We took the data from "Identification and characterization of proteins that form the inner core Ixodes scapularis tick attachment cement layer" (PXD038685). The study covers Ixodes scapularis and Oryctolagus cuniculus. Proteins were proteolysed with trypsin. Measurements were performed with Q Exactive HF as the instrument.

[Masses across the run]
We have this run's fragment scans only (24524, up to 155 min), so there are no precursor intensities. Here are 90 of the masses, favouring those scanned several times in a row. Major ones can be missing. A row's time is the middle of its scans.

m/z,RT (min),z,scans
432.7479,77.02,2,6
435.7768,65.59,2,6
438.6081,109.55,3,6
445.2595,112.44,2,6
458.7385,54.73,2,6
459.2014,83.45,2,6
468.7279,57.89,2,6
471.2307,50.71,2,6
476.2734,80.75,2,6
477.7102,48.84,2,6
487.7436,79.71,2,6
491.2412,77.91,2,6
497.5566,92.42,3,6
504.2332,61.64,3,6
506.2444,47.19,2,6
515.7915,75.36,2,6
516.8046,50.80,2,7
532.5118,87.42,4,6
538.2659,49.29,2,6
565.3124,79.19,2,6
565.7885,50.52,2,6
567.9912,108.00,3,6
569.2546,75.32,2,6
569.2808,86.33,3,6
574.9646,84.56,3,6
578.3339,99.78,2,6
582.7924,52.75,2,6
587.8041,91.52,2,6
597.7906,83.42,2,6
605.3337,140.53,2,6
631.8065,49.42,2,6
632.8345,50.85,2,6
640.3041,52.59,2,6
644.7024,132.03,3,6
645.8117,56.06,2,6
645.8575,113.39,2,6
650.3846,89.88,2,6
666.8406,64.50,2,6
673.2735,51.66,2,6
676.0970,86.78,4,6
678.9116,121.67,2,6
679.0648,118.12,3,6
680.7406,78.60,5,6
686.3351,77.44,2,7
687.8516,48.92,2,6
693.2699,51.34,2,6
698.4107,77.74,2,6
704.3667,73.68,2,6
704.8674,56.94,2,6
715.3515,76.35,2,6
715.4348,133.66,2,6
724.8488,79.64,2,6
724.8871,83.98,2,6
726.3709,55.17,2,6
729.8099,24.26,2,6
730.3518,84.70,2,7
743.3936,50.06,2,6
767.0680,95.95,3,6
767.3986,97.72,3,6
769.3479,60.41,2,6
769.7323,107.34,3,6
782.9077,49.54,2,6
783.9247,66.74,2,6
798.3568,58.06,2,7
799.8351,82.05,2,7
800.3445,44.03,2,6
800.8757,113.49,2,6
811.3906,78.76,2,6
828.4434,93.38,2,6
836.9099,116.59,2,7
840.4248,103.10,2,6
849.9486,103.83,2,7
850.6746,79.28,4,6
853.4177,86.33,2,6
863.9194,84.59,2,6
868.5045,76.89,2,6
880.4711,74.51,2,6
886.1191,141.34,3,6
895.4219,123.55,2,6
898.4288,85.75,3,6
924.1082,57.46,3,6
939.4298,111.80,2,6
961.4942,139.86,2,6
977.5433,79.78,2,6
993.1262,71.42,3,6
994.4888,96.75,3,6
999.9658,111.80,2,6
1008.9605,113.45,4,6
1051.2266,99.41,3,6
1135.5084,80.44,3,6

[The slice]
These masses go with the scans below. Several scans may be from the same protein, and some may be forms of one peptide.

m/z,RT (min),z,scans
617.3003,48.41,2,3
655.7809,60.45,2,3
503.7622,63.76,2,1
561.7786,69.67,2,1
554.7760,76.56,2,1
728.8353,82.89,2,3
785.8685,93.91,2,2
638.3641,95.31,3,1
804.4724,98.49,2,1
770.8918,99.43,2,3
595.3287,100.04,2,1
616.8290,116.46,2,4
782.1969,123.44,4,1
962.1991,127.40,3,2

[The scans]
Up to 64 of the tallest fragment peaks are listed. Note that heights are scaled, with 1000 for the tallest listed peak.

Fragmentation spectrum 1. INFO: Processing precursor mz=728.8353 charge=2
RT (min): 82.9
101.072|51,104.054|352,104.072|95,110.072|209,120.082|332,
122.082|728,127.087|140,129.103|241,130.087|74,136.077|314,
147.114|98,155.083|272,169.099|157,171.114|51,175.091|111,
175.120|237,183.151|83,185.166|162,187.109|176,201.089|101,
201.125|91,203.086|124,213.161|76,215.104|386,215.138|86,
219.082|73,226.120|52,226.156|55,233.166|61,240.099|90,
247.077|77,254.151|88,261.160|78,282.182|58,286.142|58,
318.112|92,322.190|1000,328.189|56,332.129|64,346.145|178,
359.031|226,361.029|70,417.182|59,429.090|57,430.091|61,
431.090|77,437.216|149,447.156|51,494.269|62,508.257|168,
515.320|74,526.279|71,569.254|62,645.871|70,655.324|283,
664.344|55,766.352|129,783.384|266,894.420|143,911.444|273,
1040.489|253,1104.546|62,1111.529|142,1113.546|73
Proposed sequence: VDMAEQQFADFR, very high, 99%
Peak annotations: imm(Q) 101.072 | imm(M) 104.054 | imm(F) 120.082 | int. MA-CO 175.091 | y1 175.120 | a2 187.109 | int. AE 201.089 | int. MA 203.086 | b2 215.104 | int. DM-CO 219.082 | int. DM 247.077 | int. DMA 318.112 | y2 322.190 | int. MAE 332.129 | b3 346.145 | b4 417.182 | y3 437.216 | int. DMAE 447.156 | y4 508.257 | y5 655.324 | y6-NH3 766.352 | y6 783.384 | y7-NH3 894.420 | y7 911.444 | y8 1040.489 | y9 1111.529

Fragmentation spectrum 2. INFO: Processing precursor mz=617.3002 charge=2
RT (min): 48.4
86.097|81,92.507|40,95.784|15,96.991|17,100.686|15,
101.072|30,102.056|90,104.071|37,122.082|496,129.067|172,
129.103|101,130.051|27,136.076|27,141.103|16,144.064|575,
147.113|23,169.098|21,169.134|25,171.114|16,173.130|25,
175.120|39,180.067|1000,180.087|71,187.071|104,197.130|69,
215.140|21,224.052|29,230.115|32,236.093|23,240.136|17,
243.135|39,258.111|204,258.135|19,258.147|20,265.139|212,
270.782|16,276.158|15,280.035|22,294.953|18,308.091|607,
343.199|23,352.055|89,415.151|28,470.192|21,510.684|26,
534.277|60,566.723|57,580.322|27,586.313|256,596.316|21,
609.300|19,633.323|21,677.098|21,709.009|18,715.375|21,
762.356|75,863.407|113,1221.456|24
Proposed sequence: AGELTEEEVEK, high, 85%
Peak annotations: imm(L/I) 86.097 | a2 101.072 | imm(E) 102.056 | b2 129.067 | y1-H2O 129.103 | y1 147.113 | a3 230.115 | b3 258.111 | y2-H2O 258.147 | y2 276.158 | y6 762.356 | y7 863.407

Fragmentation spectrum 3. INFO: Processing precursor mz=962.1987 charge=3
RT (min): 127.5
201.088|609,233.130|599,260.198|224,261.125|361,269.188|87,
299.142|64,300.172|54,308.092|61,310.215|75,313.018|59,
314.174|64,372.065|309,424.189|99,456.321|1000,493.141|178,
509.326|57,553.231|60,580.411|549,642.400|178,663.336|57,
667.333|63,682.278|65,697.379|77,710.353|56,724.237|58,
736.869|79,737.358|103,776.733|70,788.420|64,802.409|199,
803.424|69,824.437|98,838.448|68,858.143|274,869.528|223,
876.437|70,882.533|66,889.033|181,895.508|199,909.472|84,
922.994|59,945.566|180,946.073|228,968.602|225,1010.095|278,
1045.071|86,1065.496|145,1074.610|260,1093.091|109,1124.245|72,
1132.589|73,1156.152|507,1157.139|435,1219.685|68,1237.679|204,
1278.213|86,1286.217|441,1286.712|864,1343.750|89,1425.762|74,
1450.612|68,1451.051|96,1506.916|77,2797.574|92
Proposed sequence: AELPYYEEINRPGISALVNLWPVLK, very high, 99%
Peak annotations: b2 201.088 | int. PY-CO 233.130 | y2 260.198 | int. PY 261.125 | int. LW 300.172 | int. PVL 310.215 | b3 314.174 | int. PYY 424.189 | y4 456.321 | int. PYYE 553.231 | y5 642.400 | int. PYYEE 682.278 | b6 737.358 | y7 869.528 | y16^2+ 889.033 | y23^3+ 895.508 | y17^2+ 945.566 | y17^2+ iso1 946.073 | y8 968.602 | y18^2+ 1010.095 | y19^2+ 1074.610 | y20^2+ 1156.152 | y21^2+ 1237.679 | y22^2+ 1286.217 | y22^2+ iso1 1286.712 | y14 1506.916

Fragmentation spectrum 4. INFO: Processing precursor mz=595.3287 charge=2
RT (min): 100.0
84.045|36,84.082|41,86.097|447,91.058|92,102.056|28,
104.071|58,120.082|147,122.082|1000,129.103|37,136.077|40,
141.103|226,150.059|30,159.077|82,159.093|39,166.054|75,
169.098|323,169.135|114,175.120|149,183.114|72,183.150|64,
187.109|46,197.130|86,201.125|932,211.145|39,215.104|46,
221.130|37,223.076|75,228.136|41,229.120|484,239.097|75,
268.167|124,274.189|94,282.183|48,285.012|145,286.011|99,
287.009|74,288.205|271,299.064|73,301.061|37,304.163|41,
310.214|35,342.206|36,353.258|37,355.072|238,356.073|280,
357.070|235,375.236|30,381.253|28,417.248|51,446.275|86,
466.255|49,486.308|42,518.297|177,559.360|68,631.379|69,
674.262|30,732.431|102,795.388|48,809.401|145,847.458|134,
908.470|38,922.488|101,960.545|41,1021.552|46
Proposed sequence: DLLDTLTIER selected as M+1, high, 90%
Peak annotations: imm(E-H2O) 84.045 | imm(L/I) 86.097 | imm(E) 102.056 | y1 175.120 | a2 201.125 | b2 229.120 | y2 304.163 | b3 342.206 | y3 417.248 | y4 518.297 | y5 631.379 | y6 732.431 | y7 847.458 | y8 960.545
Another precursor seems to contribute: APVLGYWDIR, charge 2, m/z 595.32; its peaks: b2 169.098 | b3 268.167 | y2 288.205 | b4 381.253 | y6 809.401 | y7 922.488 | y8 1021.552

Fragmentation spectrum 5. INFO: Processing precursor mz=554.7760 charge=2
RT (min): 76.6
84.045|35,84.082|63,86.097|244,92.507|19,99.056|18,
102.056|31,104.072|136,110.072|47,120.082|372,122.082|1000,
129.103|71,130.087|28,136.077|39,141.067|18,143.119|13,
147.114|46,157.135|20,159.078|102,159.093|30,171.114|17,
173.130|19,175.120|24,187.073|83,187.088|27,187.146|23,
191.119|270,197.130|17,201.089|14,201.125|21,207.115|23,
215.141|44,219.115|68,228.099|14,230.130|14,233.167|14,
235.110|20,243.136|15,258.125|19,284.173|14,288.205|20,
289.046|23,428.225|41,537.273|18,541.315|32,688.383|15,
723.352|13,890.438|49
Proposed sequence: AFSDFLGSHK, high, 90%
Peak annotations: imm(K-NH3) 84.082 | imm(L/I) 86.097 | imm(H) 110.072 | imm(F) 120.082 | y1-H2O 129.103 | y1-NH3 130.087 | y1 147.114 | a2 191.119 | b2 219.115 | y2 284.173 | y4 428.225 | y5 541.315 | y6 688.383 | y8 890.438

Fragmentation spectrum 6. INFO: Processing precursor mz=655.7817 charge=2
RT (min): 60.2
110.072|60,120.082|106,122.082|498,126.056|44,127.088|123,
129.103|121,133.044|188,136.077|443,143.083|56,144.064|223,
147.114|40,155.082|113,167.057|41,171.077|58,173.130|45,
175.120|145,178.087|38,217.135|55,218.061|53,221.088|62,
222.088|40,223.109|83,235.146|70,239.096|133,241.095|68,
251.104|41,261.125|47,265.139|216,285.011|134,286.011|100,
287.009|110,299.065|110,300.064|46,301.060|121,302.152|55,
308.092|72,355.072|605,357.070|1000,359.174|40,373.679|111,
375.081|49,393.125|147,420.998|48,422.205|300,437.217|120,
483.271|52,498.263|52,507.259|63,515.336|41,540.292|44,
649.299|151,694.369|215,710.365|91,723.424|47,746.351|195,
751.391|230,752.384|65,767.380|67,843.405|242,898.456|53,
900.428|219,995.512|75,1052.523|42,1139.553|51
Proposed sequence: YSC(+57.02)GPPPDFDR, very high, 99%
Peak annotations: imm(F) 120.082 | imm(C(cam)) 133.044 | imm(Y) 136.077 | y1 175.120 | a2 223.109 | b2 251.104 | y6^2+ 373.679 | b3-H2O 393.125 | y7^2+ 422.205 | y3 437.217 | y5 649.299 | y6 746.351 | y7 843.405 | y8 900.428

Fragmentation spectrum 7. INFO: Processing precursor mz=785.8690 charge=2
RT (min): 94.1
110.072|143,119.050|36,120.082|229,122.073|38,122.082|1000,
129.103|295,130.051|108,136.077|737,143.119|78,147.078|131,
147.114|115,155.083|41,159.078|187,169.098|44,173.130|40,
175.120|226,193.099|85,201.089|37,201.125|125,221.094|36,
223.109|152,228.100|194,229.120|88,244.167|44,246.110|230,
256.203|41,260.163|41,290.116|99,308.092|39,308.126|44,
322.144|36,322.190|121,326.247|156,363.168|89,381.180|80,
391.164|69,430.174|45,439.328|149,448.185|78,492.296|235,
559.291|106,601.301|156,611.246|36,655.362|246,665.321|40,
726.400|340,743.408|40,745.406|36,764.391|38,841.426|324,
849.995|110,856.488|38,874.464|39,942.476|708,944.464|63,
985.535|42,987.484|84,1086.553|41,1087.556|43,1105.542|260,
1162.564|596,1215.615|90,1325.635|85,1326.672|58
Proposed sequence: TGSYGYTDAYGLFR, very high, 99%
Peak annotations: imm(F) 120.082 | imm(Y) 136.077 | b2 159.078 | y1 175.120 | int. YG-CO 193.099 | int. YG 221.094 | b3-H2O 228.100 | b3 246.110 | int. GSY-H2O 290.116 | int. GSY 308.126 | int. GYT 322.144 | y2 322.190 | b4-H2O 391.164 | b5-H2O 448.185 | y4 492.296 | b6-H2O 611.246 | y5 655.362 | y6 726.400 | y7 841.426 | y8 942.476 | y9 1105.542 | y10 1162.564 | y11 1325.635

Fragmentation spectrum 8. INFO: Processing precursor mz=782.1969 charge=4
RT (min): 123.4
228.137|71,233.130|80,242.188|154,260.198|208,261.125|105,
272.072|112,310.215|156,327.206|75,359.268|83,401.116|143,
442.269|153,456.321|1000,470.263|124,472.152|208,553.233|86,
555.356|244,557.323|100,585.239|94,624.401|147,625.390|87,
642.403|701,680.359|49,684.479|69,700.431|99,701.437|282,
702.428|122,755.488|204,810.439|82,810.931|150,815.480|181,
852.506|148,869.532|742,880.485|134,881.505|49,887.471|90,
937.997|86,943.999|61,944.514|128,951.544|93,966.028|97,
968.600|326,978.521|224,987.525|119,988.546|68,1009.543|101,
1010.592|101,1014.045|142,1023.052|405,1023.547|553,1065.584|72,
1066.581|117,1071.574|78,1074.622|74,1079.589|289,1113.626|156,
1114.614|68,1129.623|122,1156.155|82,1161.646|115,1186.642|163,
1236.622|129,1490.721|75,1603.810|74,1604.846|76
Against scan 3, this peptide measures about 241.18 Da heavier. The peaks in common include that scan's y2, y4, y5, y7, y8, y19^2+ and y20^2+. Moved by the same mass: scan 3's b2 to 442.269 (b4 here), b3 to 555.356 (b5 here).
Proposed sequence: LKAELPYYEEINRPGISALVNLWPVLK, very high, 99%
Peak annotations: int. IN 228.137 | int. PY-CO 233.130 | b2 242.188 | y2 260.198 | int. PY 261.125 | int. PVL 310.215 | int. LVN 327.206 | y3 359.268 | b4 442.269 | y4 456.321 | int. PYYE 553.233 | b5 555.356 | y5 642.403 | y6 755.488 | b13^2+ 810.439 | b7 815.480 | y7-NH3 852.506 | y7 869.532 | b15^2+ 887.471 | b16^2+ 943.999 | y8 968.600 | b17^2+ 987.525 | b18-H2O^2+ 1014.045 | b18^2+ 1023.052 | b18^2+ iso1 1023.547 | y19^2+ 1074.622 | b19^2+ 1079.589 | y20^2+ 1156.155 | b10 1236.622

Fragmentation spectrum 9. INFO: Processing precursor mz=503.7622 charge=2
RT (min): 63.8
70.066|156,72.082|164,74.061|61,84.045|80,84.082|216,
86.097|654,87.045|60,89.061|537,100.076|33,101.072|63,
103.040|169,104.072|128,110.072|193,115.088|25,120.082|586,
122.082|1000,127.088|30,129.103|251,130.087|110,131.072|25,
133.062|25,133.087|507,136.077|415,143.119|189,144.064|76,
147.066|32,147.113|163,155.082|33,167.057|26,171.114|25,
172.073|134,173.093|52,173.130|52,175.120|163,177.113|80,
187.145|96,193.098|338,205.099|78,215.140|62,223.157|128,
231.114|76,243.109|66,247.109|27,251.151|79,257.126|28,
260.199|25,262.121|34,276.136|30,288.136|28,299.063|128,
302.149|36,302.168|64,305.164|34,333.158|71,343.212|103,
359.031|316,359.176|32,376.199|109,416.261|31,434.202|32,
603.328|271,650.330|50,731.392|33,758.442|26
Proposed sequence: AGFGAPYPAR, low, 40%
Peak annotations: imm(P) 70.066 | a2 101.072 | imm(F) 120.082 | imm(Y) 136.077 | y1 175.120 | int. GFG 262.121 | b3 276.136 | y5^2+ 302.168 | a4 305.164 | b4 333.158 | y3 343.212 | y5 603.328 | y7 731.392

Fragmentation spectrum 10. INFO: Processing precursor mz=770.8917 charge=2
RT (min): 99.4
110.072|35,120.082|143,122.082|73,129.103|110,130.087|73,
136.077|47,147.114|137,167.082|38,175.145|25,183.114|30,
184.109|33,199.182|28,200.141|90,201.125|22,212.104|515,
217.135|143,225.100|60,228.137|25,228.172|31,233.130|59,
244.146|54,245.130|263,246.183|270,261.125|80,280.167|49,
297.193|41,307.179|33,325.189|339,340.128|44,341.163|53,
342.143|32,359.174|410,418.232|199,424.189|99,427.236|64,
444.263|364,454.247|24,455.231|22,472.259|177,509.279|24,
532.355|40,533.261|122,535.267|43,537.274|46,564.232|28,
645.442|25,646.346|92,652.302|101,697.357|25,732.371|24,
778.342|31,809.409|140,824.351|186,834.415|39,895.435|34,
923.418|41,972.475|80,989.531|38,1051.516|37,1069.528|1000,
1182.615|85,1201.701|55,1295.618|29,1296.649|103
Proposed sequence: FPNLPYYLDGDVK, moderate, 65% / FPNLPYYIDGDVK, very low, 35%
Mass alone cannot separate the I and L versions.
Peak annotations, taking the likeliest candidate: imm(F) 120.082 | y1-H2O 129.103 | y1-NH3 130.087 | imm(Y) 136.077 | y1 147.114 | int. PN-CO 184.109 | int. NL-CO 200.141 | int. PN 212.104 | a2 217.135 | int. NL 228.137 | y2-H2O 228.172 | int. PY-CO 233.130 | b2 245.130 | y2 246.183 | int. PY 261.125 | int. PNL 325.189 | b3-H2O 341.163 | b3-NH3 342.143 | b3 359.174 | y4 418.232 | int. PYY 424.189 | a4 444.263 | b4-H2O 454.247 | b4-NH3 455.231 | b4 472.259 | y5 533.261 | y9^2+ 535.267 | int. LPYY 537.274 | y6 646.346 | int. PYYLD 652.302 | y12^2+ 697.357 | b6 732.371 | y7 809.409 | b7 895.435 | y8 972.475 | y9-H2O 1051.516 | y9 1069.528 | y10 1182.615 | y11 1296.649

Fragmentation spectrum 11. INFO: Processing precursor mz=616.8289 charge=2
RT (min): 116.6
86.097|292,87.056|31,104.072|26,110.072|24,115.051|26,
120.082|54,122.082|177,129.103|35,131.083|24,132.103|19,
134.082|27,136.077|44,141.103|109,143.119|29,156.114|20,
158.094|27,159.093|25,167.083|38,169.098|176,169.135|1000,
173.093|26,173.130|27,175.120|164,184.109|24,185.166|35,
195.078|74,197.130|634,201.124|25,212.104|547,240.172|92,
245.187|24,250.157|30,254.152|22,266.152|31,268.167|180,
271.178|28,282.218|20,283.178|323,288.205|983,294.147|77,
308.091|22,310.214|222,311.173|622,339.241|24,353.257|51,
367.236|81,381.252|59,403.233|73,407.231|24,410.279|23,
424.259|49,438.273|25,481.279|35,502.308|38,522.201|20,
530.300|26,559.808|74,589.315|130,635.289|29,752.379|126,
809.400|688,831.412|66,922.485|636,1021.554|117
Proposed sequence: (+43.01)-APVLGYWDIR, moderate, 80%
Peak annotations: imm(L/I) 86.097 | a1 87.056 | b1 115.051 | imm(Y) 136.077 | y1-NH3 158.094 | imm(W) 159.093 | int. PV-CO 169.135 | y1 175.120 | a2 184.109 | int. PV 197.130 | b2 212.104 | y2-NH3 271.178 | a3 283.178 | y2 288.205 | int. PVL 310.214 | b3 311.173 | int. PVLG 367.236 | y3 403.233 | b4 424.259 | b5 481.279 | int. GYWD 522.201 | int. PVLGY 530.300 | y9^2+ 559.808 | y4 589.315 | y5 752.379 | y6 809.400 | y7 922.485 | y8 1021.554

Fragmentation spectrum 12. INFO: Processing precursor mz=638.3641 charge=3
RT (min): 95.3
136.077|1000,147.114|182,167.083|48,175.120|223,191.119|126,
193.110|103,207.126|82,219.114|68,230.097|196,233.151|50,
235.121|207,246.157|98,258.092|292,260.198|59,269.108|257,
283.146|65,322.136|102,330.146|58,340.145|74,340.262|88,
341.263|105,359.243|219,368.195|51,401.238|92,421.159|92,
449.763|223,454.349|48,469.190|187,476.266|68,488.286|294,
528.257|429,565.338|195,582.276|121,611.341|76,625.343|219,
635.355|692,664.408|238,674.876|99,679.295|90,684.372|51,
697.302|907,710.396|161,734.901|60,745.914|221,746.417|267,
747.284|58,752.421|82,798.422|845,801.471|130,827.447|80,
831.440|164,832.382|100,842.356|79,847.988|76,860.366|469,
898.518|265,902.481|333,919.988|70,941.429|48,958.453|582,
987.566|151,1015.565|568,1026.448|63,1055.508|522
Proposed sequence: AFVDRIEALPHVAAYLK, very high, 99%
Peak annotations: imm(Y) 136.077 | y1 147.114 | a2 191.119 | b2 219.114 | y2 260.198 | y7^2+ 401.238 | y8^2+ 449.763 | int. PHVAA 476.266 | y5 565.338 | b11^2+ 625.343 | y6 664.408 | b12^2+ 674.876 | b13^2+ 710.396 | b14^2+ 745.914 | b14^2+ iso1 746.417 | y7 801.471 | b15^2+ 827.447 | b7 831.440 | y15^2+ 847.988 | y8 898.518 | b8 902.481 | a9 987.566 | b9 1015.565
Another precursor seems to contribute: HMAELDYPC(+57.02)YFEIAR, charge 3, m/z 638.96; its peaks: y1 175.120 | y2 246.157 | b2 269.108 | b3 340.145 | y3 359.243 | b4 469.190 | y4 488.286 | b5 582.276 | y5 635.355 | b6 697.302 | y6 798.422 | b7 860.366 | y7 958.453 | y8 1055.508

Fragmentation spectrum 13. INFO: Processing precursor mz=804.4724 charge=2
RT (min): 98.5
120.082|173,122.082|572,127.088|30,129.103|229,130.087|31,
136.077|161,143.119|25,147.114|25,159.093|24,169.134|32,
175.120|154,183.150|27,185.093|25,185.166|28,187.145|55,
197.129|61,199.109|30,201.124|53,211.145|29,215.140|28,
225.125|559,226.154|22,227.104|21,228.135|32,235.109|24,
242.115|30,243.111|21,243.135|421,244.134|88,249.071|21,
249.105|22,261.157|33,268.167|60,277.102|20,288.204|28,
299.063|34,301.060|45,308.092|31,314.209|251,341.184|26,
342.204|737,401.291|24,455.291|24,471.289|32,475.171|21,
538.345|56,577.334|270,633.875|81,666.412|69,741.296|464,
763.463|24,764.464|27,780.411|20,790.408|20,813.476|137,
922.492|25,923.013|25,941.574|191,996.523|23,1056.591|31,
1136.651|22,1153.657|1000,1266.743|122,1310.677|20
Proposed sequence: (+42.01)-SLVIPDKFQHILR, very high, 99%
Peak annotations: imm(F) 120.082 | y1 175.120 | int. IP-CO 183.150 | int. IP 211.145 | a2 215.140 | b2-H2O 225.125 | b2 243.135 | y2 288.204 | a3 314.209 | int. PDK 341.184 | b3 342.204 | y3 401.291 | b4 455.291 | y7^2+ 471.289 | y4 538.345 | y9^2+ 577.334 | y10^2+ 633.875 | y5 666.412 | y6 813.476 | y7 941.574 | y8 1056.591 | y9 1153.657 | y10 1266.743

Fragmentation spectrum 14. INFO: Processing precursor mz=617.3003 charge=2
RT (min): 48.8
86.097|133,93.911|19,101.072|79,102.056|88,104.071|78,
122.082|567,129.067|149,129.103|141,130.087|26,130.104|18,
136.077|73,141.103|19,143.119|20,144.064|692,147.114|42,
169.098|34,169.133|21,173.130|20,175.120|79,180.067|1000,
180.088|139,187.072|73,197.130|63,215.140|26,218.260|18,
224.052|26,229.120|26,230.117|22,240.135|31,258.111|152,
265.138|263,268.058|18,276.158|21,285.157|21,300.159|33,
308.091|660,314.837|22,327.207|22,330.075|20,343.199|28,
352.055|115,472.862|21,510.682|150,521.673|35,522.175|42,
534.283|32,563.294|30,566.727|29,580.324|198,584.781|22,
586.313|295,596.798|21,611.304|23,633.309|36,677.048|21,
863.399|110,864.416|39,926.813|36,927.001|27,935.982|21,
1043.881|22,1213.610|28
The same precursor as scan 2 and at about the same time. Shared peaks include scan 2's b2, b3, y1, y2 and y7.
Proposed sequence: AGELTEEEVEK, moderate, 80%
Peak annotations: imm(L/I) 86.097 | a2 101.072 | imm(E) 102.056 | b2 129.067 | y1-H2O 129.103 | y1-NH3 130.087 | y1 147.114 | a3 230.117 | b3 258.111 | y2 276.158 | y5 633.309 | y7 863.399

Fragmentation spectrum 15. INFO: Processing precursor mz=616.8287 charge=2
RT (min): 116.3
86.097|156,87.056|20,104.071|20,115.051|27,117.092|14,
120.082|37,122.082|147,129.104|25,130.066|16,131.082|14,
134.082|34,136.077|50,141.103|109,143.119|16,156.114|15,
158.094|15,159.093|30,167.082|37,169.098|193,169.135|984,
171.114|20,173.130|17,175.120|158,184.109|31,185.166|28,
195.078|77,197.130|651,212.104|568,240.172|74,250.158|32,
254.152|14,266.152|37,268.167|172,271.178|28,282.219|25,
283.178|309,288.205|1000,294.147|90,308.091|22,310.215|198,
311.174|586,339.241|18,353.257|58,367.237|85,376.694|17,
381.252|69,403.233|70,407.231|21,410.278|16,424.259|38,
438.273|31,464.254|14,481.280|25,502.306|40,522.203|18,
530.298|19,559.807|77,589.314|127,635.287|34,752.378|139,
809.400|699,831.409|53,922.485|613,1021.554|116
Proposed sequence: (+43.01)-APVLGYWDIR, moderate, 75%
Peak annotations: imm(L/I) 86.097 | a1 87.056 | b1 115.051 | imm(Y) 136.077 | int. LG-CO 143.119 | y1-NH3 158.094 | imm(W) 159.093 | int. PV-CO 169.135 | int. LG 171.114 | y1 175.120 | a2 184.109 | int. PV 197.130 | b2 212.104 | y2-NH3 271.178 | a3 283.178 | y2 288.205 | int. PVL 310.215 | b3 311.174 | int. PVLG 367.237 | y5^2+ 376.694 | y3 403.233 | b4 424.259 | b5 481.280 | int. GYWD 522.203 | int. PVLGY 530.298 | y9^2+ 559.807 | y4 589.314 | y5 752.378 | y6 809.400 | y7 922.485 | y8 1021.554

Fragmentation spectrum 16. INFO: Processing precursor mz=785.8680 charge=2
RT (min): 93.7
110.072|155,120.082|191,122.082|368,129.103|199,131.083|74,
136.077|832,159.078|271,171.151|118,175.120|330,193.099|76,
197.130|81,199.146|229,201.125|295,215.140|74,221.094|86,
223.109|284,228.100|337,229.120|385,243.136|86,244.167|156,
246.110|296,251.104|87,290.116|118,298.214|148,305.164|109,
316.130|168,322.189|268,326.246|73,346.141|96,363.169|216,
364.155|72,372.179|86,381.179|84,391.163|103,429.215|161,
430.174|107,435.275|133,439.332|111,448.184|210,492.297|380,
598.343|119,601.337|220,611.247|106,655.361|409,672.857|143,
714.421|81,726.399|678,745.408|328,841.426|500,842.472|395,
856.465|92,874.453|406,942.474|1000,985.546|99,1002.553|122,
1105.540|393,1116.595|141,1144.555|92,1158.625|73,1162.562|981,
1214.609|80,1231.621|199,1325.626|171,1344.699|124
The same precursor as scan 7 and at about the same time. The peaks in common include that scan's y4, y5, y6, y7, y8, y9, y10 and y11.
Proposed sequence: TGSYGYTDAYGLFR, very high, 99%
Peak annotations: imm(F) 120.082 | a2 131.083 | imm(Y) 136.077 | b2 159.078 | y1 175.120 | int. YG-CO 193.099 | int. YG 221.094 | int. SY-CO 223.109 | b3-H2O 228.100 | b3 246.110 | int. SY 251.104 | y2-NH3 305.164 | y2 322.189 | b4-H2O 391.163 | y3 435.275 | b5-H2O 448.184 | y4 492.297 | b6-H2O 611.247 | y5 655.361 | y6 726.399 | y7 841.426 | y8 942.474 | y9 1105.540 | y10-H2O 1144.555 | y10 1162.562 | y11 1325.626

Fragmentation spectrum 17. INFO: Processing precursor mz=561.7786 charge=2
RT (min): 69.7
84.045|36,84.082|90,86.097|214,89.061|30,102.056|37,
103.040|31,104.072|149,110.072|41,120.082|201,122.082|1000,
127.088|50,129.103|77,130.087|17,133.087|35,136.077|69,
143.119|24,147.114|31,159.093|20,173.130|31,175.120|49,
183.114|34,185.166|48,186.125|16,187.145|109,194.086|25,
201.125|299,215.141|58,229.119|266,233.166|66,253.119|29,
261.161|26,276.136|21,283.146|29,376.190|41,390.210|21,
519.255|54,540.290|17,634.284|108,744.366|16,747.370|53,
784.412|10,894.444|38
Proposed sequence: VEFLDETNR, very high, 99%
Peak annotations: imm(E-H2O) 84.045 | imm(L/I) 86.097 | imm(E) 102.056 | imm(F) 120.082 | y1 175.120 | a2 201.125 | b2 229.119 | b3 376.190 | y3 390.210 | y4 519.255 | y5 634.284 | y6 747.370 | y7 894.444

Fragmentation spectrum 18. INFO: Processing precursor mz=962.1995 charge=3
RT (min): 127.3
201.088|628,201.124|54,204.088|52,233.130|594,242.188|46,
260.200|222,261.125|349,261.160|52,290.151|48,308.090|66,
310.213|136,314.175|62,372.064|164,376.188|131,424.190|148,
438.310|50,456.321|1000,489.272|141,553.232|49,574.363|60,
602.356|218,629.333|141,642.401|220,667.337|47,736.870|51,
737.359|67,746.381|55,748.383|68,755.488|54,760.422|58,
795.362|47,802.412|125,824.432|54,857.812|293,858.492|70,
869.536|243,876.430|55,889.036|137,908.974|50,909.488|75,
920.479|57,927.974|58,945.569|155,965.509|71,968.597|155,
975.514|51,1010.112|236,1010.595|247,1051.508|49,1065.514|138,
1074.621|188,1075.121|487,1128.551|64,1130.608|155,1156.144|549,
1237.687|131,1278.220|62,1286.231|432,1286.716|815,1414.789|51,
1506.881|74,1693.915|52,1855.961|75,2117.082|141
Same precursor as scan 3 and at about the same time. Shared peaks include that scan's y8, y16^2+, y17^2+, y18^2+, y19^2+, y20^2+, y21^2+ and y22^2+.
Proposed sequence: AELPYYEEINRPGISALVNLWPVLK, very high, 99%
Peak annotations: b2 201.088 | y2-H2O 242.188 | y2 260.200 | int. PVL 310.213 | b3 314.175 | int. PYY 424.190 | y4-H2O 438.310 | y4 456.321 | int. PYYE 553.232 | y5 642.401 | b6 737.359 | y6 755.488 | int. PYYEEI 795.362 | y22^3+ 857.812 | y7 869.536 | y16^2+ 889.036 | y17^2+ 945.569 | y8 968.597 | y18^2+ 1010.112 | y19^2+ 1074.621 | y20^2+ 1156.144 | y21^2+ 1237.687 | y22^2+ 1286.231

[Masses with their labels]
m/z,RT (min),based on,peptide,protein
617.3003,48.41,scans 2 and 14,AGELTEEEVEK,Small ribosomal subunit protein uS13 (A0A4D5RMS1)
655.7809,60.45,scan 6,YSC(+57.02)GPPPDFDR,Glutathione S-transferase (B7QGH2)
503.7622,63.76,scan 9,AGFGAPYPAR (only a guess),"Cuticle protein, putative (B7Q5A0), if the peptide is right"
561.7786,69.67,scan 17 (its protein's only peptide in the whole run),VEFLDETNR,Small ribosomal subunit protein eS28 (A0A4D5RWU7) (rests on one peptide)
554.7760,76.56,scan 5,AFSDFLGSHK,Glutathione S-transferase (B7QGH2)
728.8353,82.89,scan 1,VDMAEQQFADFR,Glutathione S-transferase (B7QGH2)
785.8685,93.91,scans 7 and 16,TGSYGYTDAYGLFR,"Cuticle protein, putative (B7Q5A0)"
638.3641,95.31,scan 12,AFVDRIEALPHVAAYLK,Glutathione S-transferase (B7QGH2)
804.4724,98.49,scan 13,(+42.01)-SLVIPDKFQHILR,Small ribosomal subunit protein uS13 (A0A4D5RMS1)
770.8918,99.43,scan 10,FPNLPYYLDGDVK (I or L uncertain),Glutathione S-transferase (B7QGH2)
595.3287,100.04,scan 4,DLLDTLTIER selected as M+1,"Lysosomal acid phosphatase, putative (B7PCV9)"
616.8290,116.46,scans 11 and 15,(+43.01)-APVLGYWDIR (uncertain),"Glutathione S-transferase (B7QGH2), if the peptide is right"
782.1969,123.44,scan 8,LKAELPYYEEINRPGISALVNLWPVLK,"Glutathione S-transferase, putative (B7PR99)"
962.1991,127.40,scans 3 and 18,AELPYYEEINRPGISALVNLWPVLK,"Glutathione S-transferase, putative (B7PR99)"

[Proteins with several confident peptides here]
- Scans 1, 5, 6, 10 and 12: 5 peptides of Glutathione S-transferase (8040897, B7QGH2). These scans cover residues 33-43, 57-69, 97-108, 137-146 and 183-199 of its 223 residues. Scans 11 and 15 may belong here too.
- Scans 2 and 13: 2 peptides of Small ribosomal subunit protein uS13 (A0A4D5RMS1). These scans cover residues 9-21 and 63-73 of its 160 residues. Scan 14 may belong here too.
- Scans 3, 8 and 18: 2 peptides of Glutathione S-transferase, putative (IscW_ISCW005804, B7PR99). These scans cover residues 143-169 of its 169 residues.